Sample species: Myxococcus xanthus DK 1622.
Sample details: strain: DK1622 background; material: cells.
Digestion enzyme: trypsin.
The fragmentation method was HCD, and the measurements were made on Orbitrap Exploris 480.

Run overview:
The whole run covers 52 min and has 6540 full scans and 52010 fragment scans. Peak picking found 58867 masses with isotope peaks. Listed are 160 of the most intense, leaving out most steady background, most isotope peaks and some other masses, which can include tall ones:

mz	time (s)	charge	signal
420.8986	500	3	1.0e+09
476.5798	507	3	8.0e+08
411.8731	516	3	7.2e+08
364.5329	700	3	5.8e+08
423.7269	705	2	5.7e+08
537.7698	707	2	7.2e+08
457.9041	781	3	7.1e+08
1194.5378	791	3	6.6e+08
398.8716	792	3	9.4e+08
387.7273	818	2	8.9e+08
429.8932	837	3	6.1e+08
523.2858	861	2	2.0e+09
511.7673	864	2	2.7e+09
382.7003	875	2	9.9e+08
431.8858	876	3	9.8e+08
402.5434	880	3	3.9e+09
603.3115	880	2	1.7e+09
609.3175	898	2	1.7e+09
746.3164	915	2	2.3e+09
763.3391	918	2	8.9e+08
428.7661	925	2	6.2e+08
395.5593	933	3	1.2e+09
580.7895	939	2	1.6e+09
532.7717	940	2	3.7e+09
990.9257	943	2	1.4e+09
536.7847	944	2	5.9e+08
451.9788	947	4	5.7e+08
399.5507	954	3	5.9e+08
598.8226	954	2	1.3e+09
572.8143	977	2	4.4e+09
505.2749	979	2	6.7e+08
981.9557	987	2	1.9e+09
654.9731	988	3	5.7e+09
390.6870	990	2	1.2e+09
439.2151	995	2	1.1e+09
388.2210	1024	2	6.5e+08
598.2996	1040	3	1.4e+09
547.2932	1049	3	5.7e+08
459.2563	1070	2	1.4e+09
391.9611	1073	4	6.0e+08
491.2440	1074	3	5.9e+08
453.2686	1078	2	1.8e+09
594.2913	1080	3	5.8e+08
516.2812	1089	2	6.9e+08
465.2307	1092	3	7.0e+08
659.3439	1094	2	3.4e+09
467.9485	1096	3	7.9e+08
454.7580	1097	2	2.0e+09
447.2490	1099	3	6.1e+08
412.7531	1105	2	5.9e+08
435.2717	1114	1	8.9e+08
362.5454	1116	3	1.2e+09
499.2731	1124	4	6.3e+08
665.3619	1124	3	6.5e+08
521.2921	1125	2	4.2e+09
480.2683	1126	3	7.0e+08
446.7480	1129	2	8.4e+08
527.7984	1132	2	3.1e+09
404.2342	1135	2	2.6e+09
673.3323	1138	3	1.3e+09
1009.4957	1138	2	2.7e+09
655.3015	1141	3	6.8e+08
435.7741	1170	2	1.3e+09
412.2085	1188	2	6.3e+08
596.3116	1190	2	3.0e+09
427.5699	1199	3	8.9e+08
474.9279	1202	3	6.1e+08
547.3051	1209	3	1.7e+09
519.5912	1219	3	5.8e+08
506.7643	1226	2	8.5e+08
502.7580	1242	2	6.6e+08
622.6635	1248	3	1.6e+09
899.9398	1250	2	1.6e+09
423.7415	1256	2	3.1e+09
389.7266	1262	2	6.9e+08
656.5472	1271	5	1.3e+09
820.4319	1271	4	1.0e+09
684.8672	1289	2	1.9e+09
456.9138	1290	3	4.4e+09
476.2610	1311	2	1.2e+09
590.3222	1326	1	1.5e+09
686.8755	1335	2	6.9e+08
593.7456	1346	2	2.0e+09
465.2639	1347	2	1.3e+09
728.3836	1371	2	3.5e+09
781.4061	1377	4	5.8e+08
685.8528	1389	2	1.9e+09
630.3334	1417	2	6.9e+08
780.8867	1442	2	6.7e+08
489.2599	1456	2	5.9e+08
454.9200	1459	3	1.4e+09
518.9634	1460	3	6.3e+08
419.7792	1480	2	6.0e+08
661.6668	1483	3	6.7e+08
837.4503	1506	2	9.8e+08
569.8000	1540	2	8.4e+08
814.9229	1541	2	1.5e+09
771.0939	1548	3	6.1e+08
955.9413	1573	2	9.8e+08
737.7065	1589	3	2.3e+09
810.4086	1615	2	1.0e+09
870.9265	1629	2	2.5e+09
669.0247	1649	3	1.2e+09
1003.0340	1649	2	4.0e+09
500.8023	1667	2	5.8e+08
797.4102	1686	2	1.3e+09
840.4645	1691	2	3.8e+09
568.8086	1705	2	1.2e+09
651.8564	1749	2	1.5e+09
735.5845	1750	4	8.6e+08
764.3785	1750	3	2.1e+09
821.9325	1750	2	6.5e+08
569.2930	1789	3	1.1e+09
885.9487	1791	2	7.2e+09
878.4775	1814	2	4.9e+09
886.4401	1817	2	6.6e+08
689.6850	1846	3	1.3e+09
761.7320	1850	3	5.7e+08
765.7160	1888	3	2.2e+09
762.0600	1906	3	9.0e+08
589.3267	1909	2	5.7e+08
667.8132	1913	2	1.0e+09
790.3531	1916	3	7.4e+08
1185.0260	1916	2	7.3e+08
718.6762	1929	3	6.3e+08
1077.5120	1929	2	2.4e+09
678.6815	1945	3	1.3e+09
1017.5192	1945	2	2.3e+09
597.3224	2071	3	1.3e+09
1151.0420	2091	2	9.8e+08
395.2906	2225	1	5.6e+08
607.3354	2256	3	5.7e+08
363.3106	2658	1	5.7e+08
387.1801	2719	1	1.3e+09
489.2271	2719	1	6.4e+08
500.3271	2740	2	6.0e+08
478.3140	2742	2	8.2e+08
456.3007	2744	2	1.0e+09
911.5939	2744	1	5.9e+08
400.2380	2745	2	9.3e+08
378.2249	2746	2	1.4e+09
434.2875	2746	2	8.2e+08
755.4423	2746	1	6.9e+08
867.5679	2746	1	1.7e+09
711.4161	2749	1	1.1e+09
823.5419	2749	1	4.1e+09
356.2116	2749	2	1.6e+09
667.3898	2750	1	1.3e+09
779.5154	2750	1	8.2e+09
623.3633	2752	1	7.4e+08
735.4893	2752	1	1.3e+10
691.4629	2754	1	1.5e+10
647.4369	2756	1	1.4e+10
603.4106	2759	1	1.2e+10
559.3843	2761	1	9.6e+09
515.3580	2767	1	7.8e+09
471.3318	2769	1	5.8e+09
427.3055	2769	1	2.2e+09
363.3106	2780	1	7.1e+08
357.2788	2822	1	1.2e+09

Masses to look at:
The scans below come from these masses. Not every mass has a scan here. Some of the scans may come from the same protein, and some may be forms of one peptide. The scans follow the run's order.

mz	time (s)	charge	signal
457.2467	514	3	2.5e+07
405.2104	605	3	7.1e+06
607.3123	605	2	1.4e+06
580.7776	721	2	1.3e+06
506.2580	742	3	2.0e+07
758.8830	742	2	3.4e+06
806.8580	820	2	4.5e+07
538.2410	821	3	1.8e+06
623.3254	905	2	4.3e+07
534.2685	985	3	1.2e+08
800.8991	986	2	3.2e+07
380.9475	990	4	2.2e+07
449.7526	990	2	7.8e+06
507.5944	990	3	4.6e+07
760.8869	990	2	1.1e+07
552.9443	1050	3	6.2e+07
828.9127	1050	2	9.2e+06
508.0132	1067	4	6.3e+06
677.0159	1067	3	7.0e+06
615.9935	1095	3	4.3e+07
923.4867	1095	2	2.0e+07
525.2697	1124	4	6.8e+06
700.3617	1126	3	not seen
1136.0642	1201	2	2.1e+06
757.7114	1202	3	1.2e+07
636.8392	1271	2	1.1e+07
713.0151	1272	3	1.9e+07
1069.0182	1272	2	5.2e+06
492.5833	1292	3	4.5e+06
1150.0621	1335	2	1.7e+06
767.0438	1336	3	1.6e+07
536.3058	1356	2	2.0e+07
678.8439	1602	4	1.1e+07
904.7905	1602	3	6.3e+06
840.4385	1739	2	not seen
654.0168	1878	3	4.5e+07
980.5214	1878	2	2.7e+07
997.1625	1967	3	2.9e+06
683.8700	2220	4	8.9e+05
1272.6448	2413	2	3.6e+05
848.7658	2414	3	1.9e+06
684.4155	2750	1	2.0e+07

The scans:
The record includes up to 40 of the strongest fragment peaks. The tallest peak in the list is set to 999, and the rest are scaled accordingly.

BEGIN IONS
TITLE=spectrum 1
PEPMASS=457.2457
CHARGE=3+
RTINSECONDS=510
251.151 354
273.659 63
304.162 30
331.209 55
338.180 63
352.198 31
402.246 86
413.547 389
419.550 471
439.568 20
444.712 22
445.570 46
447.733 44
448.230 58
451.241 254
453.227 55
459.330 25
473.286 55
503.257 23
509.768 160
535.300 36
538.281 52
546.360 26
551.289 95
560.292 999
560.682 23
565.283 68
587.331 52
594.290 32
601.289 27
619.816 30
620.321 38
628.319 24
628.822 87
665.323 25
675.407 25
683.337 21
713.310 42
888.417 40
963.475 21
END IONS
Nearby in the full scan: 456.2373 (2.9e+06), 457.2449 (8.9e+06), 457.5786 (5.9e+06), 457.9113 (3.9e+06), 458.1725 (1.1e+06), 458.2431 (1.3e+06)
Peptide candidates:
#1 LHTLTEESQRR (prob. 0.99)
From: Adventurous-gliding motility protein Z (aglZ, Q1D823)
Labelled peaks: b(2) 251.15 | y(4)^2+ 273.66 | y(5)^2+ 338.18 | b(3) 352.20 | y(10)^3+ 419.55 | y(7)-NH3^2+ 444.71 | p-H2O^3+ 451.24 | y(7)^2+ 453.23 | y(8)^2+ 509.77 | y(9)-H2O^2+ 551.29 | y(9)^2+ 560.29 | y(10)-H2O^2+ 619.82 | y(10)-H2O^2+ iso1 620.32 | y(10)^2+ 628.82 | y(7)-NH3 888.42

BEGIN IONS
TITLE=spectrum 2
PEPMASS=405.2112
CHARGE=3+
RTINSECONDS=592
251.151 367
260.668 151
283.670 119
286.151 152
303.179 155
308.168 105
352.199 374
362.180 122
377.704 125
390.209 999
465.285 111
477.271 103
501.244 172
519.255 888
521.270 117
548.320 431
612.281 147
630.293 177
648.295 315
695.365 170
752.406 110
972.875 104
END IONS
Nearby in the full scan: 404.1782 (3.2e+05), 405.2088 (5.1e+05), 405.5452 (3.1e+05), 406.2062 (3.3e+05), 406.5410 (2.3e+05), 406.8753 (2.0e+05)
Peptide candidates:
#1 LHTLTEESQR (prob. 0.99)
From: Adventurous-gliding motility protein Z (aglZ, Q1D823)
Labelled peaks: b(2) 251.15 | b(5)^2+ 283.67 | y(2)-NH3 286.15 | y(2) 303.18 | b(3) 352.20 | y(3) 390.21 | b(4) 465.29 | y(4)-H2O 501.24 | y(4) 519.26 | b(5)-H2O 548.32 | y(5)-H2O 630.29 | y(5) 648.30 | b(6) 695.37

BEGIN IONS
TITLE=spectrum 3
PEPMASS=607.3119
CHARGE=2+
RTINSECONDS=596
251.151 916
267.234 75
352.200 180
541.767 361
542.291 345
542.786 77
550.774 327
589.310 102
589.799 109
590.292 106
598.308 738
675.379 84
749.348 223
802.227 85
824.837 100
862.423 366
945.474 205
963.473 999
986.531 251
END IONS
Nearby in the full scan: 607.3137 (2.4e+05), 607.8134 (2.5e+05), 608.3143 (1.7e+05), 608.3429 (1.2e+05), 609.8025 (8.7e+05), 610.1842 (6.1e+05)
Compared with scan 1, this peptide measures about 156.11 Da lighter. Recurring here: that scan's b(2) and b(3). Moved by the same mass, divided by the ion's charge: scan 1's y(10)^2+ to 550.77 (y(9)^2+ here).
Peptide candidates:
#1 LHTLTEESQR (prob. 0.90)
From: Adventurous-gliding motility protein Z (aglZ, Q1D823)
Labelled peaks: b(2) 251.15 | b(3) 352.20 | y(9)-H2O^2+ 541.77 | y(9)^2+ 550.77 | p-H2O^2+ 598.31 | y(6) 749.35 | y(7) 862.42 | y(8)-H2O 945.47 | y(8) 963.47

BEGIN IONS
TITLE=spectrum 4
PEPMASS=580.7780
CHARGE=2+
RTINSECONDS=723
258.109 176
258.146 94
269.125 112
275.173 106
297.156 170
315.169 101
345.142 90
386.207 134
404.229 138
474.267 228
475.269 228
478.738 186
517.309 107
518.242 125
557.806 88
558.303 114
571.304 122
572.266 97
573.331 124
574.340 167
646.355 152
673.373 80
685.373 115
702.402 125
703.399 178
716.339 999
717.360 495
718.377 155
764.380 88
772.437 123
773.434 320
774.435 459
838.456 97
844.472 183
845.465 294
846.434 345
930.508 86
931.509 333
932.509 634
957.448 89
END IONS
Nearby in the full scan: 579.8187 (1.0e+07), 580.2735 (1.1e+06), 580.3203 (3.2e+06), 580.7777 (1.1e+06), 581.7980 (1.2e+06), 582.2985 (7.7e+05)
Peptide candidates:
#1 DAQEAELTQR (prob. 0.75)
From: Adventurous-gliding motility protein Z (aglZ, Q1D823), if the peptide is right
Labelled peaks: y(5)-NH3^2+ 315.17 | y(3)-H2O 386.21 | y(3) 404.23 | y(8)-H2O^2+ 478.74 | y(4) 517.31 | p-NH3^2+ 572.27 | y(5) 646.36 | y(7) 846.43 | y(8)-NH3 957.45

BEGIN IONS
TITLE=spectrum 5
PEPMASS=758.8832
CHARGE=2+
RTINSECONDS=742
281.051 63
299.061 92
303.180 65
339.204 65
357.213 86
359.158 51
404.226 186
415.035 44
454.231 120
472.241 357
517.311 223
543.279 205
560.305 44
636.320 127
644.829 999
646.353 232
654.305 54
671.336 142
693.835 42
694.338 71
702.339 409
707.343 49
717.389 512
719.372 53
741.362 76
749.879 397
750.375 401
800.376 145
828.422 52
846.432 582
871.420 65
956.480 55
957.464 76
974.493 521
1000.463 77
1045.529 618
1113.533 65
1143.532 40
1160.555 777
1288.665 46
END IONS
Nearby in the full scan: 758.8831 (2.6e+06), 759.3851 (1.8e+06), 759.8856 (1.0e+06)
Peptide candidates:
#1 LDKDAQEAELTQR (prob. 0.99)
From: Adventurous-gliding motility protein Z (aglZ, Q1D823)
Labelled peaks: y(2) 303.18 | b(3)-H2O 339.20 | b(3) 357.21 | internal DKD 359.16 | y(3) 404.23 | b(4)-H2O 454.23 | b(4) 472.24 | y(4) 517.31 | b(5) 543.28 | y(11)-NH3^2+ 636.32 | y(11)^2+ 644.83 | y(5) 646.35 | b(6)-NH3 654.31 | b(6) 671.34 | y(12)-NH3^2+ 693.84 | y(12)-NH3^2+ iso1 694.34 | y(12)^2+ 702.34 | y(6) 717.39 | p-H2O^2+ 749.88 | p-NH3^2+ 750.38 | b(7) 800.38 | y(7)-H2O 828.42 | y(7) 846.43 | b(8) 871.42 | y(8)-H2O 956.48 | y(8)-NH3 957.46 | y(8) 974.49 | b(9) 1000.46 | y(9) 1045.53 | b(10) 1113.53 | y(10)-NH3 1143.53 | y(10) 1160.56

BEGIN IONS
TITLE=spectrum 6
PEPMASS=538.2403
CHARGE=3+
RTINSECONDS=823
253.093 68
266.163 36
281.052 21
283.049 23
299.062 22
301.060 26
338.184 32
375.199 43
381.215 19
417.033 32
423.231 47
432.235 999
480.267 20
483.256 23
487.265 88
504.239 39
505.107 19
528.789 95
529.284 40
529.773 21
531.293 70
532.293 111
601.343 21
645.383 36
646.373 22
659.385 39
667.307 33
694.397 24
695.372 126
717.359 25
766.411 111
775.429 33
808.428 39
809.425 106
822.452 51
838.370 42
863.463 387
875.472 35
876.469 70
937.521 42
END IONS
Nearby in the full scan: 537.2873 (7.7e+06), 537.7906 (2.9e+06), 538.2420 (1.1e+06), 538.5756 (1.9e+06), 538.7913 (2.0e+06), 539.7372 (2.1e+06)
Peptide candidates:
#1 SELSETQGNYEAER (prob. 0.90)
From: Adventurous-gliding motility protein Z (aglZ, Q1D823)
Labelled peaks: y(3) 375.20 | y(4) 504.24 | y(5) 667.31 | y(7) 838.37
Probably co-isolated: GGVPASQVYAK (2+, m/z 538.79): y(3) 381.22 | y(6) 695.37 | y(7) 766.41 | y(8) 863.46

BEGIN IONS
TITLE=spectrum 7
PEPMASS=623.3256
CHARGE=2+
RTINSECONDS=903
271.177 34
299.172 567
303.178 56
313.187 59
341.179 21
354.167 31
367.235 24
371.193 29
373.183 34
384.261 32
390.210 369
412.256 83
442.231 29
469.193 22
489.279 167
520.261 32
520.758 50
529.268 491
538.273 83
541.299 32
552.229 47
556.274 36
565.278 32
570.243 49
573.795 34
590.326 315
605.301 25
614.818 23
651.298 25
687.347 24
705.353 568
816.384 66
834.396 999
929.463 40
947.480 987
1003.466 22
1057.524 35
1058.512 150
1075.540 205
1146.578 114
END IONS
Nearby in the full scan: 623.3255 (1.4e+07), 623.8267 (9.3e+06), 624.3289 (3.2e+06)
Peptide candidates:
#1 VAQLEDTVSQR (prob. 0.99)
From: Adventurous-gliding motility protein Z (aglZ, Q1D823)
Labelled peaks: a(3) 271.18 | b(3) 299.17 | y(2) 303.18 | internal AQL 313.19 | internal QLE 371.19 | y(3)-NH3 373.18 | a(4) 384.26 | y(3) 390.21 | b(4) 412.26 | internal AQLE 442.23 | y(4) 489.28 | y(9)-H2O^2+ 529.27 | y(9)^2+ 538.27 | b(5) 541.30 | y(10)-NH3^2+ 565.28 | y(10)^2+ 573.80 | y(5) 590.33 | p-NH3^2+ 614.82 | y(6)-H2O 687.35 | y(6) 705.35 | y(7)-H2O 816.38 | y(7) 834.40 | y(8)-H2O 929.46 | y(8) 947.48 | y(9)-H2O 1057.52 | y(9)-NH3 1058.51 | y(9) 1075.54 | y(10) 1146.58

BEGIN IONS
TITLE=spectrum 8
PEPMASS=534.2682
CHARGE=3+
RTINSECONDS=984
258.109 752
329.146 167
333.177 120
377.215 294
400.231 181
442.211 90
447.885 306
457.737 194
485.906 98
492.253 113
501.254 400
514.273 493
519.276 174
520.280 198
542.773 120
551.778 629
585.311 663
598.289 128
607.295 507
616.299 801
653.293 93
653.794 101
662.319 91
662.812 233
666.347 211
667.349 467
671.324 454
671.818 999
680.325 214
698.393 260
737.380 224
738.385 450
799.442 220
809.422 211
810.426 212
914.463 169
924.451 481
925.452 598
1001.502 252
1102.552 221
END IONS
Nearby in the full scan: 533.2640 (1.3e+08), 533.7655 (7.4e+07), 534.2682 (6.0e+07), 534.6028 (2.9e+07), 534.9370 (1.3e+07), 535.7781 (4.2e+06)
Peptide candidates:
#1 GALQETSDTLAHTTR (prob. 0.99)
From: Adventurous-gliding motility protein Z (aglZ, Q1D823)
Labelled peaks: internal QE 258.11 | y(3) 377.22 | y(8)^2+ 457.74 | y(9)-H2O^2+ 492.25 | y(9)^2+ 501.25 | y(4) 514.27 | y(10)-H2O^2+ 542.77 | y(10)^2+ 551.78 | y(5) 585.31 | y(11)-H2O^2+ 607.30 | y(11)^2+ 616.30 | y(12)-H2O^2+ 671.32 | y(12)-NH3^2+ 671.82 | y(12)^2+ 680.33 | y(6) 698.39 | y(7) 799.44 | y(8) 914.46 | y(9) 1001.50 | y(10) 1102.55
Probably co-isolated: AANAAFSVEGK (2+, m/z 532.77): y(3) 333.18 | y(5) 519.28 | y(6) 666.35 | y(7) 737.38

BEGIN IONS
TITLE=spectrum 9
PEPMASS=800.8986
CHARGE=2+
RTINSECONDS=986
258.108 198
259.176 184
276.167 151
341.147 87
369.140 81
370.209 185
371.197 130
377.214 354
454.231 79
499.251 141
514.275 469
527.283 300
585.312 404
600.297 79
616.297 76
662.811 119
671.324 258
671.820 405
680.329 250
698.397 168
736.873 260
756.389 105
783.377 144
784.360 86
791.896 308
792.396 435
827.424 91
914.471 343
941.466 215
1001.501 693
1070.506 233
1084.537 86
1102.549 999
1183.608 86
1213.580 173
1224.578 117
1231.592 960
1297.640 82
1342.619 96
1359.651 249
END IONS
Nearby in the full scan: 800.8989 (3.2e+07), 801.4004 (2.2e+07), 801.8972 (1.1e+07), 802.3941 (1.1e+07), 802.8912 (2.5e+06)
The same neutral mass as scan 8, in a different charge state and at about the same time. Recurring here: scan 8's y(4), y(5), y(6), y(8), y(9), y(10), y(11)^2+ and y(12)^2+.
Peptide candidates:
#1 GALQETSDTLAHTTR (prob. 0.99)
From: Adventurous-gliding motility protein Z (aglZ, Q1D823)
Labelled peaks: internal QE 258.11 | y(2) 276.17 | b(4) 370.21 | y(3) 377.21 | b(5) 499.25 | y(4) 514.28 | y(5) 585.31 | b(6) 600.30 | y(11)^2+ 616.30 | y(12)-H2O^2+ 671.32 | y(12)-NH3^2+ 671.82 | y(12)^2+ 680.33 | y(6) 698.40 | y(13)^2+ 736.87 | p-H2O^2+ 791.90 | p-H2O^2+ iso1 792.40 | y(8) 914.47 | y(9) 1001.50 | b(11)-NH3 1070.51 | y(10)-H2O 1084.54 | y(10) 1102.55 | y(11)-H2O 1213.58 | b(12) 1224.58 | y(11) 1231.59 | y(12)-NH3 1342.62 | y(12) 1359.65

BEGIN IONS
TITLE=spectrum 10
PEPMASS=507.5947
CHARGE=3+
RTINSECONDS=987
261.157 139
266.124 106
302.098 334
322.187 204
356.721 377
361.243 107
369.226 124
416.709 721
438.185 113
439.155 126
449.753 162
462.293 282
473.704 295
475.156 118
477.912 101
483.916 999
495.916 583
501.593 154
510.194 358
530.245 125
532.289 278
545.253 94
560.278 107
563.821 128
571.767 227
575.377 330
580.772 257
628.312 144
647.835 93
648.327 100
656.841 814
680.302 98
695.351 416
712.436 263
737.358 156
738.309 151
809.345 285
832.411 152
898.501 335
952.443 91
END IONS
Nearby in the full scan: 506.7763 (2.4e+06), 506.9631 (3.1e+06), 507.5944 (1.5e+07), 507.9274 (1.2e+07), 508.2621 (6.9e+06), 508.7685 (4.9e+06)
Peptide candidates:
#1 AHGEDLGEHLTLTK (prob. 0.99)
From: Adventurous-gliding motility protein Z (aglZ, Q1D823)
Labelled peaks: b(3) 266.12 | internal GED 302.10 | y(6)^2+ 356.72 | y(3) 361.24 | internal HGED 439.16 | y(8)^2+ 449.75 | y(4) 462.29 | b(9)^2+ 473.70 | y(13)^3+ 483.92 | p-H2O^3+ 501.59 | b(5) 510.19 | b(10)^2+ 530.25 | b(11)-H2O^2+ 571.77 | y(5) 575.38 | b(11)^2+ 580.77 | b(12)-H2O^2+ 628.31 | y(12)-H2O^2+ 647.84 | y(12)-NH3^2+ 648.33 | y(12)^2+ 656.84 | b(7) 680.30 | y(6) 712.44 | b(8) 809.35 | y(8) 898.50

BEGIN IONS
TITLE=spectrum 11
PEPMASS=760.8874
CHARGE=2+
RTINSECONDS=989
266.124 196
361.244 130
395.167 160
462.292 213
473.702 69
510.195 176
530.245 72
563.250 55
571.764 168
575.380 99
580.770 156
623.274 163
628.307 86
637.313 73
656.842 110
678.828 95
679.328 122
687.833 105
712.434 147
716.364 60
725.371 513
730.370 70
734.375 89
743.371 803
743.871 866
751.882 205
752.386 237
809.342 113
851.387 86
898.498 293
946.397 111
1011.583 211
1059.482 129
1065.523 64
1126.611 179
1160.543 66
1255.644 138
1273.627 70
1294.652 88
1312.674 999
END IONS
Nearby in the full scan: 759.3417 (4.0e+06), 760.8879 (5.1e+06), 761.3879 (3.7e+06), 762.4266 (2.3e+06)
Same neutral mass as scan 10, at another charge and at about the same time. Recurring here: that scan's b(10)^2+, b(11)^2+, y(3), y(4), y(5), y(6), y(8) and y(12)^2+.
Peptide candidates:
#1 AHGEDLGEHLTLTK (prob. 0.99)
From: Adventurous-gliding motility protein Z (aglZ, Q1D823)
Labelled peaks: b(3) 266.12 | y(3) 361.24 | b(4) 395.17 | y(4) 462.29 | b(9)^2+ 473.70 | b(5) 510.20 | b(10)^2+ 530.25 | b(11)-H2O^2+ 571.76 | y(5) 575.38 | b(11)^2+ 580.77 | b(6) 623.27 | b(12)-H2O^2+ 628.31 | b(12)^2+ 637.31 | y(12)^2+ 656.84 | b(13)-H2O^2+ 678.83 | b(13)-H2O^2+ iso1 679.33 | b(13)^2+ 687.83 | y(6) 712.43 | y(13)-H2O^2+ 716.36 | y(13)^2+ 725.37 | p-H2O^2+ 751.88 | p-H2O^2+ iso1 752.39 | b(8) 809.34 | y(8) 898.50 | b(9) 946.40 | y(9) 1011.58 | b(10) 1059.48 | y(10) 1126.61 | b(11) 1160.54 | y(11) 1255.64 | b(12) 1273.63 | y(12)-H2O 1294.65 | y(12) 1312.67

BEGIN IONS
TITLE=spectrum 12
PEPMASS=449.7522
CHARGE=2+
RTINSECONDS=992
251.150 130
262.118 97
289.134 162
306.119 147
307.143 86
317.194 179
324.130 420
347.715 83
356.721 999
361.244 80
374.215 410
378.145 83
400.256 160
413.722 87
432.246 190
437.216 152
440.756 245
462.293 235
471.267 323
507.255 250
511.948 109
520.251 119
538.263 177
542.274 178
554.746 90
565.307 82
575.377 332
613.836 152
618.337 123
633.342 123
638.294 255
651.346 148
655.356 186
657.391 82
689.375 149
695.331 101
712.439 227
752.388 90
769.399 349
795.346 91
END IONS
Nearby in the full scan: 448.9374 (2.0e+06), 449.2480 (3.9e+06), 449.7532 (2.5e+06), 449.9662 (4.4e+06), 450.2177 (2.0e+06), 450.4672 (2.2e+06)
Against scan 11, this peptide measures about 622.27 Da lighter. The two peak together, so the shorter may have broken off the longer in the ion source. Shared peaks include that scan's y(3), y(4), y(5) and y(6). Moved by the same mass: scan 11's b(9) to 324.13 (b(3) here), b(10) to 437.22 (b(4) here), b(11) to 538.26 (b(5) here), b(12) to 651.35 (b(6) here).
Peptide candidates:
#1 GEHLTLTK (prob. 0.99)
From: Adventurous-gliding motility protein Z (aglZ, Q1D823)
Labelled peaks: internal HL 251.15 | b(3)-H2O 306.12 | b(3) 324.13 | y(6)-H2O^2+ 347.72 | y(6)^2+ 356.72 | y(3) 361.24 | b(4) 437.22 | y(4) 462.29 | b(5)-H2O 520.25 | b(5) 538.26 | y(5) 575.38 | b(6)-H2O 633.34 | b(6) 651.35 | y(6) 712.44 | b(7) 752.39

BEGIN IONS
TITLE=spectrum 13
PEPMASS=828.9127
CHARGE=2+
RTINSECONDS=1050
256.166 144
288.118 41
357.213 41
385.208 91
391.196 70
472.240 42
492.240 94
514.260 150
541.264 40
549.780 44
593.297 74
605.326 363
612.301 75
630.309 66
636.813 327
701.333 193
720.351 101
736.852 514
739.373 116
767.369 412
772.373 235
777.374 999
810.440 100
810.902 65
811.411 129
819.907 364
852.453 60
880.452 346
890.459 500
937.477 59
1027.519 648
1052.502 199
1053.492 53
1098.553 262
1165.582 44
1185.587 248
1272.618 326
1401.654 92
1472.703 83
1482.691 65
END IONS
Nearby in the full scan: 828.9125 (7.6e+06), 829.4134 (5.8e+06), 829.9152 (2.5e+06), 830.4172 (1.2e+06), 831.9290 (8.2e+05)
Peptide candidates:
#1 LAAESSAHIGDLTSER (prob. 0.99)
From: Adventurous-gliding motility protein Z (aglZ, Q1D823)
Labelled peaks: b(3) 256.17 | internal AES 288.12 | a(4) 357.21 | b(4) 385.21 | y(3) 391.20 | b(5) 472.24 | y(4) 492.24 | y(9)^2+ 514.26 | b(6)-H2O 541.26 | y(10)^2+ 549.78 | y(11)^2+ 593.30 | y(5) 605.33 | b(7)-H2O 612.30 | b(7) 630.31 | y(12)^2+ 636.81 | y(13)^2+ 701.33 | y(6) 720.35 | y(14)^2+ 736.85 | a(8) 739.37 | b(8) 767.37 | y(15)^2+ 772.37 | y(7) 777.37 | p-H2O^2+ 819.91 | a(9) 852.45 | b(9) 880.45 | y(8) 890.46 | b(10) 937.48 | y(9) 1027.52 | b(11) 1052.50 | y(10) 1098.55 | b(12) 1165.58 | y(11) 1185.59 | y(12) 1272.62 | y(13) 1401.65 | y(14) 1472.70

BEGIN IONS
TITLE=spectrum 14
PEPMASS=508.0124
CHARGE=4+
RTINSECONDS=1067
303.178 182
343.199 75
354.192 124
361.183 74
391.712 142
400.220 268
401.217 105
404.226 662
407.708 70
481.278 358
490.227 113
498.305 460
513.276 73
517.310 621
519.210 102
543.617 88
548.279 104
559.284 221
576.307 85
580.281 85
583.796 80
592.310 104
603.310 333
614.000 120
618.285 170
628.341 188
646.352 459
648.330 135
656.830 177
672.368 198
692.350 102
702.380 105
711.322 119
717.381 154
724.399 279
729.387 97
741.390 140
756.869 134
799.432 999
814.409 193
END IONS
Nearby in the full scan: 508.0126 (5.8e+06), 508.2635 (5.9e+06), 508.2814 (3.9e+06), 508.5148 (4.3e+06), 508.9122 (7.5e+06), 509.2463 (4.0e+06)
Against scan 5, this peptide measures about 512.27 Da heavier. The peaks in common include scan 5's y(2), y(3), y(4) and y(5).
Peptide candidates:
#1 DQLRLDKDAQEAELTQR (prob. 0.99)
From: Adventurous-gliding motility protein Z (aglZ, Q1D823)
Labelled peaks: y(2) 303.18 | internal LTQ 343.20 | y(3) 404.23 | b(4) 513.28 | y(4) 517.31 | b(10)-NH3^2+ 583.80 | b(10)^2+ 592.31 | y(5)-H2O 628.34 | y(5) 646.35 | b(11)^2+ 656.83 | b(12)^2+ 692.35 | b(6) 741.39 | b(13)^2+ 756.87
Probably co-isolated: KALANPEPVIEDAR (3+, m/z 508.28): y(3) 361.18 | y(4) 490.23 | b(5) 498.31 | y(5) 603.31 | y(6) 702.38 | b(7) 724.40 | y(7) 799.43

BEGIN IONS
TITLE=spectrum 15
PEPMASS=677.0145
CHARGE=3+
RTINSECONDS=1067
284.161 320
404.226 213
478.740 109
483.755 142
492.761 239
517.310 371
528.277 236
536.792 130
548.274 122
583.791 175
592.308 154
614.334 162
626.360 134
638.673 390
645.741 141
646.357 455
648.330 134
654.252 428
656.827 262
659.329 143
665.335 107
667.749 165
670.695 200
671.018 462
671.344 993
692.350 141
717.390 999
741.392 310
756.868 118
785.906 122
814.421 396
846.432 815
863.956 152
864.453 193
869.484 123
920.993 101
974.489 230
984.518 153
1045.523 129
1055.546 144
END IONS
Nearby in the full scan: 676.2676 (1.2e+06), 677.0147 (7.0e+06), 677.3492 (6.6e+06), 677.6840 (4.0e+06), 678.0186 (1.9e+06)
Same neutral mass as scan 14, at another charge and at about the same time. Recurring here: that scan's b(6), b(10)^2+, b(11)^2+, b(12)^2+, b(13)^2+, y(3), y(4) and y(5).
Peptide candidates:
#1 DQLRLDKDAQEAELTQR (prob. 0.99)
From: Adventurous-gliding motility protein Z (aglZ, Q1D823)
Labelled peaks: y(3) 404.23 | y(8)-H2O^2+ 478.74 | b(8)-H2O^2+ 483.76 | b(8)^2+ 492.76 | y(4) 517.31 | b(9)^2+ 528.28 | b(10)-NH3^2+ 583.79 | b(10)^2+ 592.31 | b(5) 626.36 | y(16)^3+ 638.67 | y(5) 646.36 | b(11)^2+ 656.83 | p-H2O^3+ 671.02 | p-NH3^3+ 671.34 | b(12)^2+ 692.35 | y(6) 717.39 | b(6) 741.39 | b(13)^2+ 756.87 | y(7) 846.43 | b(7) 869.48 | y(8) 974.49 | b(8) 984.52 | y(9) 1045.52 | b(9) 1055.55

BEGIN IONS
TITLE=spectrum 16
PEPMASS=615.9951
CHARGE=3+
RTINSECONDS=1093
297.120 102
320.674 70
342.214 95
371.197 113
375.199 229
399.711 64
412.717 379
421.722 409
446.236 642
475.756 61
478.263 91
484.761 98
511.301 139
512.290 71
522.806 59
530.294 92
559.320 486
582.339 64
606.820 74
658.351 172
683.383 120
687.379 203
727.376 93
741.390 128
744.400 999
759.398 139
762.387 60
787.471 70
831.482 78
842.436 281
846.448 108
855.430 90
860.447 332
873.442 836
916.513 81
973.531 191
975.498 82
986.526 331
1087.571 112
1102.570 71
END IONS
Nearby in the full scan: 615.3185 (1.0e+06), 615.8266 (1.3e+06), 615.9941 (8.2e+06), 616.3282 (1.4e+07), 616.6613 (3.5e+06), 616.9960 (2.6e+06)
Peptide candidates:
#1 KAAASTQTTLEGQLAEAR (prob. 0.99)
From: Adventurous-gliding motility protein Z (aglZ, Q1D823)
Labelled peaks: b(7)-H2O^2+ 320.67 | b(4) 342.21 | b(8)-H2O^2+ 371.20 | y(3) 375.20 | b(9)-H2O^2+ 421.72 | y(4) 446.24 | b(10)-H2O^2+ 478.26 | y(9)-H2O^2+ 484.76 | b(6) 530.29 | y(5) 559.32 | b(7) 658.35 | y(6) 687.38 | y(7)-NH3 727.38 | b(8)-H2O 741.39 | y(7) 744.40 | b(8) 759.40 | b(9)-H2O 842.44 | y(8)-H2O 855.43 | b(9) 860.45 | y(8) 873.44 | b(10) 973.53 | y(9) 986.53 | y(10) 1087.57 | b(11) 1102.57

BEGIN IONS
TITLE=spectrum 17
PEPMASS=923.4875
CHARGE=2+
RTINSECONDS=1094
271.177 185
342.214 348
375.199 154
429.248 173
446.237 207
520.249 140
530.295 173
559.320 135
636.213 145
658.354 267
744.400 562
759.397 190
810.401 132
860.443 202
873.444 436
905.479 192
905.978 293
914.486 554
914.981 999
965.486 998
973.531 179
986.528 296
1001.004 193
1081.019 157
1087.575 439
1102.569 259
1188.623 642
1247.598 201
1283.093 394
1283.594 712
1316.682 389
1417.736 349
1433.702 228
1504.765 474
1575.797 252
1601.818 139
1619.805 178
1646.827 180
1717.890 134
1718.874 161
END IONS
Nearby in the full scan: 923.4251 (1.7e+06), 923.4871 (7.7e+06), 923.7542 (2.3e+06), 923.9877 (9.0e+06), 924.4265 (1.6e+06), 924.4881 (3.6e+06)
Same neutral mass as scan 16, at another charge and at about the same time. Shared peaks include scan 16's b(11), y(3), y(4), y(5), y(7), y(8), y(9) and y(10).
Peptide candidates:
#1 KAAASTQTTLEGQLAEAR (prob. 0.99)
From: Adventurous-gliding motility protein Z (aglZ, Q1D823)
Labelled peaks: b(3) 271.18 | b(4) 342.21 | y(3) 375.20 | b(5) 429.25 | y(4) 446.24 | b(6) 530.30 | y(5) 559.32 | b(7) 658.35 | y(7) 744.40 | b(8) 759.40 | b(9) 860.44 | y(8) 873.44 | p-H2O^2+ 914.49 | p-NH3^2+ 914.98 | b(10) 973.53 | y(9) 986.53 | y(10) 1087.58 | b(11) 1102.57 | y(11) 1188.62 | y(12) 1316.68 | y(13) 1417.74 | y(14) 1504.77 | y(15) 1575.80 | y(16) 1646.83 | y(17) 1717.89

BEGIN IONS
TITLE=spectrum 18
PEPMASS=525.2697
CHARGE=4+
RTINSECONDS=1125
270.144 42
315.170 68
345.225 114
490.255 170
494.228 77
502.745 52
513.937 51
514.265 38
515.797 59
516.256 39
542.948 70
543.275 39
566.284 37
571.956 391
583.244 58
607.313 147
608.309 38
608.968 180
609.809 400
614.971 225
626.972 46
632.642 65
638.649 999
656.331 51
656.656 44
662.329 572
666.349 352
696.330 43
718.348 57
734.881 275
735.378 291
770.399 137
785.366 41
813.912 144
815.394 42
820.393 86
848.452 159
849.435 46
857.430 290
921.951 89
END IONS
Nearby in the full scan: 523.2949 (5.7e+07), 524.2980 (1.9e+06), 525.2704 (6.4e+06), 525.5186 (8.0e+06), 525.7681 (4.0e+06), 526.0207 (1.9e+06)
Relative to scan 13, this peptide measures about 441.24 Da heavier. Moved by the same mass, divided by the ion's charge: that scan's y(9)^2+ to 734.88 (y(13)^2+ here), y(10)^2+ to 770.40 (y(14)^2+ here), y(11)^2+ to 813.91 (y(15)^2+ here), y(12)^2+ to 857.43 (y(16)^2+ here), y(13)^2+ to 921.95 (y(17)^2+ here).
Peptide candidates:
#1 LAAESSAHIGDLTSERDGLR (prob. 0.99)
From: Adventurous-gliding motility protein Z (aglZ, Q1D823)
Labelled peaks: y(3) 345.23 | y(13)^3+ 490.26 | y(14)^3+ 513.94 | y(15)^3+ 542.95 | y(16)^3+ 571.96 | y(11)^2+ 609.81 | y(17)^3+ 614.97 | y(18)^3+ 638.65 | y(19)^3+ 662.33 | y(12)^2+ 666.35 | y(13)^2+ 734.88 | y(13)^2+ iso1 735.38 | y(14)^2+ 770.40 | y(15)^2+ 813.91 | y(16)^2+ 857.43 | y(17)^2+ 921.95

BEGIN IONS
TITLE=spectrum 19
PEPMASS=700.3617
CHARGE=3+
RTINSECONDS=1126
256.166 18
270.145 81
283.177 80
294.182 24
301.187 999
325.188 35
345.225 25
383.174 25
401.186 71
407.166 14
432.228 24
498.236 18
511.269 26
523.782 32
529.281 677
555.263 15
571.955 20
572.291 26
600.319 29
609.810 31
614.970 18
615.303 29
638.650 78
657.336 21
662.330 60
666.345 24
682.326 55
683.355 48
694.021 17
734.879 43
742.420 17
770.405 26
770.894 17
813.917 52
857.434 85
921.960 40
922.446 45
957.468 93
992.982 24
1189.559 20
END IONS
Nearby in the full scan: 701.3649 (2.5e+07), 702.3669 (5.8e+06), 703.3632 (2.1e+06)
Peptide candidates:
#1 LAAESSAHIGDLTSERDGLR with an M+1 precursor (prob. 0.90)
From: Adventurous-gliding motility protein Z (aglZ, Q1D823)
Labelled peaks: b(3) 256.17 | y(3) 345.23 | y(9)^2+ 523.78 | y(10)-H2O^2+ 572.29 | y(11)^2+ 609.81 | y(17)^3+ 614.97 | y(17)^3+ iso1 615.30 | y(18)^3+ 638.65 | y(12)-H2O^2+ 657.34 | y(19)^3+ 662.33 | y(12)^2+ 666.35 | p-H2O^3+ 694.02 | y(13)^2+ 734.88 | y(14)^2+ 770.41 | y(15)^2+ 813.92 | y(16)^2+ 857.43 | y(17)^2+ 921.96 | y(18)^2+ 957.47 | y(19)^2+ 992.98

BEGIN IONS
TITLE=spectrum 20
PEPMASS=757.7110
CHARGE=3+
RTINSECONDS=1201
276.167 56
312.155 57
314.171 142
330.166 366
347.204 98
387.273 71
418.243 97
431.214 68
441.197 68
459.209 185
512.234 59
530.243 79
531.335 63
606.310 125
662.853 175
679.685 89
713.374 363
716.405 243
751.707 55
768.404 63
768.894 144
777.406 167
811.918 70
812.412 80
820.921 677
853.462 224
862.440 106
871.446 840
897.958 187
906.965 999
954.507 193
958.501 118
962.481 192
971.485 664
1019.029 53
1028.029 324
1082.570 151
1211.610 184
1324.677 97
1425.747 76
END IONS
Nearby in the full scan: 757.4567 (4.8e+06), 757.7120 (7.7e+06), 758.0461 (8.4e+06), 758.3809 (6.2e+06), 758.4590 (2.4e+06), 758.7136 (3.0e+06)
Peptide candidates:
#1 SELEATSQTLEQTHGQLAATR (prob. 0.99)
From: Adventurous-gliding motility protein Z (aglZ, Q1D823)
Labelled peaks: y(2) 276.17 | b(3)-H2O 312.16 | internal LEA 314.17 | b(3) 330.17 | y(3) 347.20 | y(4) 418.24 | a(4) 431.21 | b(4)-H2O 441.20 | b(4) 459.21 | b(5)-H2O 512.23 | b(5) 530.24 | y(11)^2+ 606.31 | y(12)^2+ 662.85 | y(13)^2+ 713.37 | y(7) 716.41 | p-H2O^3+ 751.71 | y(14)-H2O^2+ 768.40 | y(14)-NH3^2+ 768.89 | y(14)^2+ 777.41 | y(15)-H2O^2+ 811.92 | y(15)-NH3^2+ 812.41 | y(15)^2+ 820.92 | y(8) 853.46 | y(16)-H2O^2+ 862.44 | y(16)^2+ 871.45 | y(17)-H2O^2+ 897.96 | y(17)^2+ 906.97 | y(9) 954.51 | y(18)-H2O^2+ 962.48 | y(18)^2+ 971.49 | y(19)-H2O^2+ 1019.03 | y(19)^2+ 1028.03 | y(10) 1082.57 | y(11) 1211.61 | y(13) 1425.75

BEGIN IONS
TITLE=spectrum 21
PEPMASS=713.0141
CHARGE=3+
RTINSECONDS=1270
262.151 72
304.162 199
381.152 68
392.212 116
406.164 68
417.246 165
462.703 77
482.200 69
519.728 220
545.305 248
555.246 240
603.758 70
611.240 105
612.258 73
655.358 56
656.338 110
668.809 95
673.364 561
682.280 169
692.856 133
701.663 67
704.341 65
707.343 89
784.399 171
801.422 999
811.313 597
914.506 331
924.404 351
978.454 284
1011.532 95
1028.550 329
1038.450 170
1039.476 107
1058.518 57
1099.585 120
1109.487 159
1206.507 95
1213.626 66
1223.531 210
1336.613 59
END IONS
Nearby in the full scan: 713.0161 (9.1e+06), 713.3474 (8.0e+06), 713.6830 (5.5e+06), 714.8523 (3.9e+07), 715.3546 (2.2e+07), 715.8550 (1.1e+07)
Peptide candidates:
#1 NEHTEAELNANIQQQLER (prob. 0.99)
From: Adventurous-gliding motility protein Z (aglZ, Q1D823)
Labelled peaks: y(2) 304.16 | b(3) 381.15 | y(6)-H2O^2+ 392.21 | b(7)^2+ 406.16 | y(3) 417.25 | b(8)^2+ 462.70 | b(4) 482.20 | b(9)^2+ 519.73 | y(4) 545.31 | b(10)^2+ 555.25 | b(11)-NH3^2+ 603.76 | b(5) 611.24 | y(5)-H2O 655.36 | y(5)-NH3 656.34 | b(12)^2+ 668.81 | y(5) 673.36 | b(6) 682.28 | p-NH3^3+ 707.34 | y(6)-NH3 784.40 | y(6) 801.42 | y(7) 914.51 | b(8) 924.40 | y(8)-NH3 1011.53 | y(8) 1028.55 | b(9) 1038.45 | y(9) 1099.59 | b(10) 1109.49 | b(11)-NH3 1206.51 | y(10) 1213.63 | b(11) 1223.53 | b(12) 1336.61

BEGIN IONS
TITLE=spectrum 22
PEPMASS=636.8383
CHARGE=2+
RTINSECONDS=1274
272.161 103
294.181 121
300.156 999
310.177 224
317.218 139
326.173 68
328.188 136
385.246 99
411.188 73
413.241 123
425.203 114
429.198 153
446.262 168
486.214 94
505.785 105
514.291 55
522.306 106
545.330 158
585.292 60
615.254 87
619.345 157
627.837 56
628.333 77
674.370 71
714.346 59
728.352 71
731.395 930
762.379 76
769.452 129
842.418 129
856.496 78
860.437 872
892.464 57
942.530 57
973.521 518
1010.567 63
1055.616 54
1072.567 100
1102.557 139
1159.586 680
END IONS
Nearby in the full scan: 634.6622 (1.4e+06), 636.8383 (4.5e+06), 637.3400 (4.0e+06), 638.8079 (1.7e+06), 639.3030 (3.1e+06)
Peptide candidates:
#1 IGELEGEVEAVK (prob. 0.99)
From: Adventurous-gliding motility protein Z (aglZ, Q1D823)
Labelled peaks: a(3) 272.16 | b(3) 300.16 | y(3) 317.22 | a(4) 385.25 | b(4) 413.24 | internal GELE 429.20 | y(4) 446.26 | y(5) 545.33 | p-H2O^2+ 627.84 | y(6) 674.37 | b(7) 728.35 | y(7) 731.40 | y(8) 860.44 | y(9) 973.52 | y(10) 1102.56 | y(11) 1159.59

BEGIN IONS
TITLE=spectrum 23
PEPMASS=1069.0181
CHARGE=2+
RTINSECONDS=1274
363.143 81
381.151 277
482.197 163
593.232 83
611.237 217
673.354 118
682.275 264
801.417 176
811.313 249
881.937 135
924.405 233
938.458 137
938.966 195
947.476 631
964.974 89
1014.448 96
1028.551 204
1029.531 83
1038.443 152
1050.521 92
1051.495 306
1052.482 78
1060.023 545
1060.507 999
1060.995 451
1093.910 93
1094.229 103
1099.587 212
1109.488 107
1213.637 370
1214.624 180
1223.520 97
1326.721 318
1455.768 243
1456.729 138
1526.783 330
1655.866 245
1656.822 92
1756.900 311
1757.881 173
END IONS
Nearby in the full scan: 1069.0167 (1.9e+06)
Same neutral mass as scan 21, in a different charge state and at about the same time. The peaks in common include scan 21's b(9), b(10), b(11), y(5), y(6), y(8), y(9) and y(10).
Peptide candidates:
#1 NEHTEAELNANIQQQLER (prob. 0.99)
From: Adventurous-gliding motility protein Z (aglZ, Q1D823)
Labelled peaks: b(3)-H2O 363.14 | b(3) 381.15 | b(4) 482.20 | b(5)-H2O 593.23 | b(5) 611.24 | y(5) 673.35 | b(6) 682.28 | y(6) 801.42 | b(7) 811.31 | b(8) 924.41 | y(16)-H2O^2+ 938.46 | y(16)-NH3^2+ 938.97 | y(16)^2+ 947.48 | y(8) 1028.55 | b(9) 1038.44 | p-H2O^2+ 1060.02 | p-NH3^2+ 1060.51 | y(9) 1099.59 | b(10) 1109.49 | y(10) 1213.64 | b(11) 1223.52 | y(11) 1326.72 | y(12) 1455.77 | y(13) 1526.78 | y(14) 1655.87 | y(15) 1756.90

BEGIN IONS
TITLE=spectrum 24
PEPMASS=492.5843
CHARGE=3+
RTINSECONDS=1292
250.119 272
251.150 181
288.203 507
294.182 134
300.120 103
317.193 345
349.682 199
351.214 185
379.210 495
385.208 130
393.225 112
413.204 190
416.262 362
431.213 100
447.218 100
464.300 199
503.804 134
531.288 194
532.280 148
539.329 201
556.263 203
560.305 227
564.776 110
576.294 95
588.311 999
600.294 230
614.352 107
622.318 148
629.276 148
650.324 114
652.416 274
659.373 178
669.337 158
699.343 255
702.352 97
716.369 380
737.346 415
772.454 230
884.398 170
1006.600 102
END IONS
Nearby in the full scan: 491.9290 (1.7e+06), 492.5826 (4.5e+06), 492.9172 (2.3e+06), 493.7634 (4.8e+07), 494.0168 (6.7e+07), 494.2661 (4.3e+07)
Peptide candidates:
#1 ESTIESLQGDVAAR (prob. 0.90)
From: Adventurous-gliding motility protein Z (aglZ, Q1D823)
Labelled peaks: b(3)-H2O 300.12 | y(3) 317.19 | y(7)-H2O^2+ 349.68 | b(4)-H2O 413.20 | y(4) 416.26 | b(4) 431.21 | y(5) 531.29 | y(6) 588.31 | b(6)-H2O 629.28 | y(7)-NH3 699.34 | y(7) 716.37

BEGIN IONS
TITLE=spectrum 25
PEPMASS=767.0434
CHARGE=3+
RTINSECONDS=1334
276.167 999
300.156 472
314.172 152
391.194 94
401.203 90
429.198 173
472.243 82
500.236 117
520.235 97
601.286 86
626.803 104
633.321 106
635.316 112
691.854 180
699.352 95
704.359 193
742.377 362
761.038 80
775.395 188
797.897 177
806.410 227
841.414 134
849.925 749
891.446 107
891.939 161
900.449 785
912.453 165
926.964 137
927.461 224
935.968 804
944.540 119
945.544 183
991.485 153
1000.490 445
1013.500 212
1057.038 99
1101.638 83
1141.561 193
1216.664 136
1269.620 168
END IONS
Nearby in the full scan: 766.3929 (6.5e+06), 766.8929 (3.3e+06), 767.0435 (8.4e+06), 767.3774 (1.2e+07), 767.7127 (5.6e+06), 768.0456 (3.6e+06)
Peptide candidates:
#1 GELEATSQTLQQTHAALEDTR (prob. 0.99)
From: Adventurous-gliding motility protein Z (aglZ, Q1D823)
Labelled peaks: y(2) 276.17 | b(3) 300.16 | internal LEA 314.17 | y(3) 391.19 | a(4) 401.20 | b(4) 429.20 | a(5) 472.24 | b(5) 500.24 | y(4) 520.24 | b(6) 601.29 | y(11)-NH3^2+ 626.80 | y(5) 633.32 | y(11)^2+ 635.32 | y(12)^2+ 691.85 | y(6) 704.36 | y(13)^2+ 742.38 | p-H2O^3+ 761.04 | y(7) 775.40 | y(14)-NH3^2+ 797.90 | y(14)^2+ 806.41 | y(15)-NH3^2+ 841.41 | y(15)^2+ 849.93 | y(16)-H2O^2+ 891.45 | y(16)-NH3^2+ 891.94 | y(16)^2+ 900.45 | y(8) 912.45 | y(17)-H2O^2+ 926.96 | y(17)-NH3^2+ 927.46 | y(17)^2+ 935.97 | y(18)-H2O^2+ 991.49 | y(18)^2+ 1000.49 | y(9) 1013.50 | y(19)^2+ 1057.04 | y(10) 1141.56 | y(11) 1269.62

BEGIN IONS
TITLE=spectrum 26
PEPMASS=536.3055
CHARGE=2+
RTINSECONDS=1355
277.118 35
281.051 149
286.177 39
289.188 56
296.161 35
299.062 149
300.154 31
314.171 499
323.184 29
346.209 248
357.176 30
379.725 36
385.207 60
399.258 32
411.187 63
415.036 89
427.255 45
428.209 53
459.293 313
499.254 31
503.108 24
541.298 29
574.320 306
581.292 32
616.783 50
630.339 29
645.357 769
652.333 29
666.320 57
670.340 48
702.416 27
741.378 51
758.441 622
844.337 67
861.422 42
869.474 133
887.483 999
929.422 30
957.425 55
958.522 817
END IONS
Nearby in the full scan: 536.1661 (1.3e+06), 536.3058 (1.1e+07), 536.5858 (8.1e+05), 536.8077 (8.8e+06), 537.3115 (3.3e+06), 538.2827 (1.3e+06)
Peptide candidates:
#1 IAELADLGAAK (prob. 0.99)
From: Adventurous-gliding motility protein Z (aglZ, Q1D823)
Labelled peaks: a(3) 286.18 | y(3) 289.19 | b(3)-H2O 296.16 | internal LAD 300.15 | b(3) 314.17 | y(7)^2+ 323.18 | y(4) 346.21 | internal ADLG 357.18 | y(8)^2+ 379.73 | internal AELA 385.21 | a(4) 399.26 | b(4) 427.26 | y(5) 459.29 | y(6) 574.32 | y(7) 645.36 | y(8) 758.44 | y(9)-H2O 869.47 | y(9) 887.48 | y(10) 958.52

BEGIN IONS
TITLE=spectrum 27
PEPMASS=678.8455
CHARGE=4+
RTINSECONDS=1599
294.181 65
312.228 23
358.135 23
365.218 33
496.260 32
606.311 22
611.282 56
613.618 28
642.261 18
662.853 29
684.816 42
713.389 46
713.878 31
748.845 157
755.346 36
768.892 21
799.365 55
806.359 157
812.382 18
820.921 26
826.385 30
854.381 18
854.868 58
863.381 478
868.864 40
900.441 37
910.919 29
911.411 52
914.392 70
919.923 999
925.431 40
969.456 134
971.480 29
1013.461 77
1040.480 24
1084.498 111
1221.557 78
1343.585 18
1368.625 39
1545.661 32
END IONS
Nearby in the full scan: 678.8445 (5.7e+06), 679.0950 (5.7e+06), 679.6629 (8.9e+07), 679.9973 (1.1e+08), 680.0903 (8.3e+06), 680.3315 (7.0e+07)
Compared with scan 20, the neutral mass is about 441.24 Da heavier. Shared peaks include that scan's y(11)^2+, y(12)^2+ and y(15)^2+. Shifted by that mass: that scan's b(4) to 900.44 (b(8) here), b(5) to 971.48 (b(9) here).
Peptide candidates:
#1 DGLRSELEATSQTLEQTHGQLAATR (prob. 0.90)
From: Adventurous-gliding motility protein Z (aglZ, Q1D823)
Labelled peaks: y(11)^2+ 606.31 | y(12)^2+ 662.85 | y(14)-NH3^2+ 768.89 | y(15)^2+ 820.92 | b(8) 900.44 | b(9) 971.48
Probably co-isolated: VVINDGAFHAVDSSEMAFK (3+, m/z 679.66): y(2) 294.18 | b(3) 312.23 | y(3) 365.22 | y(4) 496.26 | y(7) 799.37 | y(8) 914.39 | y(9) 1013.46 | y(10) 1084.50 | y(11) 1221.56 | y(12) 1368.63

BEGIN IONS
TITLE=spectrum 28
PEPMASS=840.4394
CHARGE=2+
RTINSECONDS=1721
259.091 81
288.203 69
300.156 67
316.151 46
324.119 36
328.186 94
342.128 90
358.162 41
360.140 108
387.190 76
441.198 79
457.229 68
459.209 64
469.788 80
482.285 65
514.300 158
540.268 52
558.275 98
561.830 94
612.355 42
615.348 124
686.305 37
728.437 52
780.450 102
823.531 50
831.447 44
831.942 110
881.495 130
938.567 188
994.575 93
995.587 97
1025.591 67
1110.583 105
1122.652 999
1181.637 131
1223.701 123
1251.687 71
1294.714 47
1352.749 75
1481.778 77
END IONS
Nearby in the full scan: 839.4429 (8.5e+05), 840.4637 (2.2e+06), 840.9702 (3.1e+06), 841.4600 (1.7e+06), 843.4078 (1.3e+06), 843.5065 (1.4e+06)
Peptide candidates:
#1 DALEQELTGQIGHLR (prob. 0.99)
From: Adventurous-gliding motility protein Z (aglZ, Q1D823)
Labelled peaks: y(2) 288.20 | b(3) 300.16 | y(4) 482.29 | b(6) 686.31 | y(7) 780.45 | p-H2O^2+ 831.45 | y(8) 881.50 | y(9) 994.58 | y(9) iso1 995.59 | y(11) 1251.69
Probably co-isolated: VVEETPSPILTPELR (2+, m/z 840.46): b(3) 328.19 | b(4) 457.23 | y(4) 514.30 | b(5) 558.28 | y(5) 615.35 | y(6) 728.44 | y(8) 938.57 | y(10) 1122.65 | y(11) 1223.70 | y(12) 1352.75

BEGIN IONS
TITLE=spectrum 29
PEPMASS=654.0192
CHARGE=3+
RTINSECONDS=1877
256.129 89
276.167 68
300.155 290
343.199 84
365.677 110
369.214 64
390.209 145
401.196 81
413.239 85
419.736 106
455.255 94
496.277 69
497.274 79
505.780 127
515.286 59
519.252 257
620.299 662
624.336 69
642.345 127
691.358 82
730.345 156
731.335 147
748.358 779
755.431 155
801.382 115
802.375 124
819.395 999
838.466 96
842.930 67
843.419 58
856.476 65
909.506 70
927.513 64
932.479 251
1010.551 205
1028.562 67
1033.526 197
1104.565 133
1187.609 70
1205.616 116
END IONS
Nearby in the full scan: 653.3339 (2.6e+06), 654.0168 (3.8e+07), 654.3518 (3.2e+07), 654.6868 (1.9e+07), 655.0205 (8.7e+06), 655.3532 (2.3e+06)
Peptide candidates:
#1 VAELTQLTATLAQTENTR (prob. 0.99)
From: Adventurous-gliding motility protein Z (aglZ, Q1D823)
Labelled peaks: y(2) 276.17 | b(3) 300.16 | internal LTQ 343.20 | y(6)-H2O^2+ 365.68 | y(3) 390.21 | y(7)-H2O^2+ 401.20 | b(4) 413.24 | b(5)-H2O 496.28 | y(4) 519.25 | y(5) 620.30 | b(6)-H2O 624.34 | b(6) 642.35 | y(6)-H2O 730.35 | y(6)-NH3 731.34 | y(6) 748.36 | b(7) 755.43 | y(7)-H2O 801.38 | y(7)-NH3 802.38 | y(7) 819.40 | b(8)-H2O 838.47 | b(8) 856.48 | b(9)-H2O 909.51 | b(9) 927.51 | y(8) 932.48 | b(10)-H2O 1010.55 | b(10) 1028.56 | y(9) 1033.53 | y(10) 1104.57 | y(11)-H2O 1187.61 | y(11) 1205.62

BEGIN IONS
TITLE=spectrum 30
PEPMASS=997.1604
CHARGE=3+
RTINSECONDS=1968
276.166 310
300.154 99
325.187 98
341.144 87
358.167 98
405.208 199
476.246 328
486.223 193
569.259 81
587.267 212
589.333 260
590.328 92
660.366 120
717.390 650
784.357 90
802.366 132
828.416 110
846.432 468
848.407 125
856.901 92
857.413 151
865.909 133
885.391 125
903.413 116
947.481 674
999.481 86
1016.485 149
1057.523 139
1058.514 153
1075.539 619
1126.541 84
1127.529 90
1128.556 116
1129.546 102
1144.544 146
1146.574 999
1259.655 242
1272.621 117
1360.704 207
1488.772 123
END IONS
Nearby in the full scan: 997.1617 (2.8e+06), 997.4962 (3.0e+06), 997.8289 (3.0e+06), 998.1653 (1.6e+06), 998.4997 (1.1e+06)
Peptide candidates:
#1 GELDATSQTLQQTQQTLAQTEGALAETR (prob. 0.99)
From: Adventurous-gliding motility protein Z (aglZ, Q1D823)
Labelled peaks: y(2) 276.17 | b(3) 300.15 | y(3) 405.21 | y(4) 476.25 | b(5) 486.22 | b(6)-H2O 569.26 | b(6) 587.27 | y(5) 589.33 | y(6) 660.37 | y(7) 717.39 | b(8)-H2O 784.36 | b(8) 802.37 | y(8)-H2O 828.42 | y(8) 846.43 | b(9)-H2O 885.39 | b(9) 903.41 | y(9) 947.48 | b(10) 1016.49 | y(10)-H2O 1057.52 | y(10)-NH3 1058.51 | y(10) 1075.54 | b(11)-H2O 1126.54 | b(11)-NH3 1127.53 | y(11)-H2O 1128.56 | y(11)-NH3 1129.55 | b(11) 1144.54 | y(11) 1146.57 | y(12) 1259.66 | b(12) 1272.62 | y(13) 1360.70 | y(14) 1488.77

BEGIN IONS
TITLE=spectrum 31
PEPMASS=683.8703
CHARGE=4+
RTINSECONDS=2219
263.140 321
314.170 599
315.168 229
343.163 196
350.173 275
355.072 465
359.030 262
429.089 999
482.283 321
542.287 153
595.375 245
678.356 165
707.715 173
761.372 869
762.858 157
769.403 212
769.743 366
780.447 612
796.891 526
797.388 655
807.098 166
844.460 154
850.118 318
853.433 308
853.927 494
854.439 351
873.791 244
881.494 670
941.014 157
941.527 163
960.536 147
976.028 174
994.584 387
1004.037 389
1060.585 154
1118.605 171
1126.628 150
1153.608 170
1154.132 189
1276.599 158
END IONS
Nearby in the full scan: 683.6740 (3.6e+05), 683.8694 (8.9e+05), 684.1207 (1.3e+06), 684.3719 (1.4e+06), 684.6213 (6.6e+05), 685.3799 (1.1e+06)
Against scan 28, the neutral mass is about 1052.59 Da heavier. Recurring here: scan 28's y(4), y(7), y(8) and y(9).
Peptide candidates:
#1 IAELADLGAAKDALEQELTGQIGHLR (prob. 0.90)
From: Adventurous-gliding motility protein Z (aglZ, Q1D823)
Labelled peaks: b(3) 314.17 | internal AKD 315.17 | y(4) 482.28 | y(5) 595.38 | y(22)^3+ 769.40 | y(22)^3+ iso1 769.74 | y(7) 780.45 | y(23)^3+ 807.10 | y(24)^3+ 850.12 | y(25)^3+ 873.79 | y(8) 881.49 | y(9) 994.58 | y(19)^2+ 1004.04 | y(20)^2+ 1060.59 | y(22)^2+ 1153.61

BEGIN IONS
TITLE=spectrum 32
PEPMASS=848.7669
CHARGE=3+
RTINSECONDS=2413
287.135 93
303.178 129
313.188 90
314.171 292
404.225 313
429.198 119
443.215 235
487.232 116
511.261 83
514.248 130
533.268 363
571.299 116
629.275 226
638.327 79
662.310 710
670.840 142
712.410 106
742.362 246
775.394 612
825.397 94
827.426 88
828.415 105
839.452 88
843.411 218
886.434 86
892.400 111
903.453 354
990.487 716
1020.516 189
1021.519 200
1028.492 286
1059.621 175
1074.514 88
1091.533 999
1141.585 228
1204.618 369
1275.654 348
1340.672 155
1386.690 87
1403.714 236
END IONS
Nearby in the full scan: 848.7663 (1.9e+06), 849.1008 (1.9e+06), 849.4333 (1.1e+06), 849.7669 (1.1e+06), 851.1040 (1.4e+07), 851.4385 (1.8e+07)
Peptide candidates:
#1 AELEADLTGQIQALTSQLEETQR (prob. 0.99)
From: Adventurous-gliding motility protein Z (aglZ, Q1D823)
Labelled peaks: internal TGQ 287.14 | y(2) 303.18 | internal IQA 313.19 | b(3) 314.17 | y(3) 404.23 | internal LEAD 429.20 | b(4) 443.22 | y(8)-NH3^2+ 487.23 | b(5) 514.25 | y(4) 533.27 | b(6) 629.28 | y(11)^2+ 638.33 | y(5) 662.31 | b(7) 742.36 | y(6) 775.39 | b(8)-H2O 825.40 | b(8) 843.41 | y(7)-NH3 886.43 | y(7) 903.45 | y(8) 990.49 | b(10) 1028.49 | y(9)-NH3 1074.51 | y(9) 1091.53 | y(10) 1204.62 | y(11) 1275.65 | b(13) 1340.67 | y(12)-NH3 1386.69 | y(12) 1403.71

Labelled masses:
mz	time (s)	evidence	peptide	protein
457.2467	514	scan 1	LHTLTEESQRR	aglZ
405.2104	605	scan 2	LHTLTEESQR	aglZ
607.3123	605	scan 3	LHTLTEESQR	aglZ
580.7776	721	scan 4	DAQEAELTQR (uncertain)	aglZ, if the peptide is right
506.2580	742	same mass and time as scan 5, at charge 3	LDKDAQEAELTQR	aglZ
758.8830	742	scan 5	LDKDAQEAELTQR	aglZ
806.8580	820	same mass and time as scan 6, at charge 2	SELSETQGNYEAER	aglZ
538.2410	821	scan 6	SELSETQGNYEAER	aglZ
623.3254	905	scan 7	VAQLEDTVSQR	aglZ
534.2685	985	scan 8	GALQETSDTLAHTTR	aglZ
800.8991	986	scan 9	GALQETSDTLAHTTR	aglZ
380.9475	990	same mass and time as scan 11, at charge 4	AHGEDLGEHLTLTK	aglZ
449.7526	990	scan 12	GEHLTLTK	aglZ
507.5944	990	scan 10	AHGEDLGEHLTLTK	aglZ
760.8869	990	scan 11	AHGEDLGEHLTLTK	aglZ
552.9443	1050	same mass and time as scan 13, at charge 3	LAAESSAHIGDLTSER	aglZ
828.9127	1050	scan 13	LAAESSAHIGDLTSER	aglZ
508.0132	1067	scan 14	DQLRLDKDAQEAELTQR	aglZ
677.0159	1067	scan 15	DQLRLDKDAQEAELTQR	aglZ
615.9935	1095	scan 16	KAAASTQTTLEGQLAEAR	aglZ
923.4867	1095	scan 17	KAAASTQTTLEGQLAEAR	aglZ
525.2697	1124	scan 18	LAAESSAHIGDLTSERDGLR	aglZ
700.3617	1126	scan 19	LAAESSAHIGDLTSERDGLR with an M+1 precursor	aglZ
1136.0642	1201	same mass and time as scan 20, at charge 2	SELEATSQTLEQTHGQLAATR	aglZ
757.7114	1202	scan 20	SELEATSQTLEQTHGQLAATR	aglZ
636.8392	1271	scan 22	IGELEGEVEAVK	aglZ
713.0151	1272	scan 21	NEHTEAELNANIQQQLER	aglZ
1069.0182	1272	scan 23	NEHTEAELNANIQQQLER	aglZ
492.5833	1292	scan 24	ESTIESLQGDVAAR	aglZ
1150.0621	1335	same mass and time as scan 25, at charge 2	GELEATSQTLQQTHAALEDTR	aglZ
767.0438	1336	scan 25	GELEATSQTLQQTHAALEDTR	aglZ
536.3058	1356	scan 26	IAELADLGAAK	aglZ
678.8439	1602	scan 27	DGLRSELEATSQTLEQTHGQLAATR	aglZ
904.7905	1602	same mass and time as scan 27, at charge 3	DGLRSELEATSQTLEQTHGQLAATR	aglZ
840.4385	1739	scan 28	DALEQELTGQIGHLR	aglZ
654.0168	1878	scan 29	VAELTQLTATLAQTENTR	aglZ
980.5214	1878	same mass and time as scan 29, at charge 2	VAELTQLTATLAQTENTR	aglZ
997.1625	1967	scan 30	GELDATSQTLQQTQQTLAQTEGALAETR	aglZ
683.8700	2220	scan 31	IAELADLGAAKDALEQELTGQIGHLR	aglZ
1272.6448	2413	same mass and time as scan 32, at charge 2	AELEADLTGQIQALTSQLEETQR	aglZ
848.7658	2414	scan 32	AELEADLTGQIQALTSQLEETQR	aglZ
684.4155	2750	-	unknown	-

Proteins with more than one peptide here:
- Scans 1, 2, 3, 5, 6, 7, 8, 9, 10, 11, 12, 13, 14, 15, 16, 17, 18, 19, 20, 21, 22, 23, 24, 25, 26, 27, 28, 29, 30, 31 and 32: 24 peptides of Adventurous-gliding motility protein Z (aglZ, Q1D823). These scans cover residues 479-495, 517-546, 604-626, 642-666, 717-744, 787-822, 828-867, 873-913, 928-959, 966-983 and 990-1000 of its 1395 residues. Scan 4 may belong here too.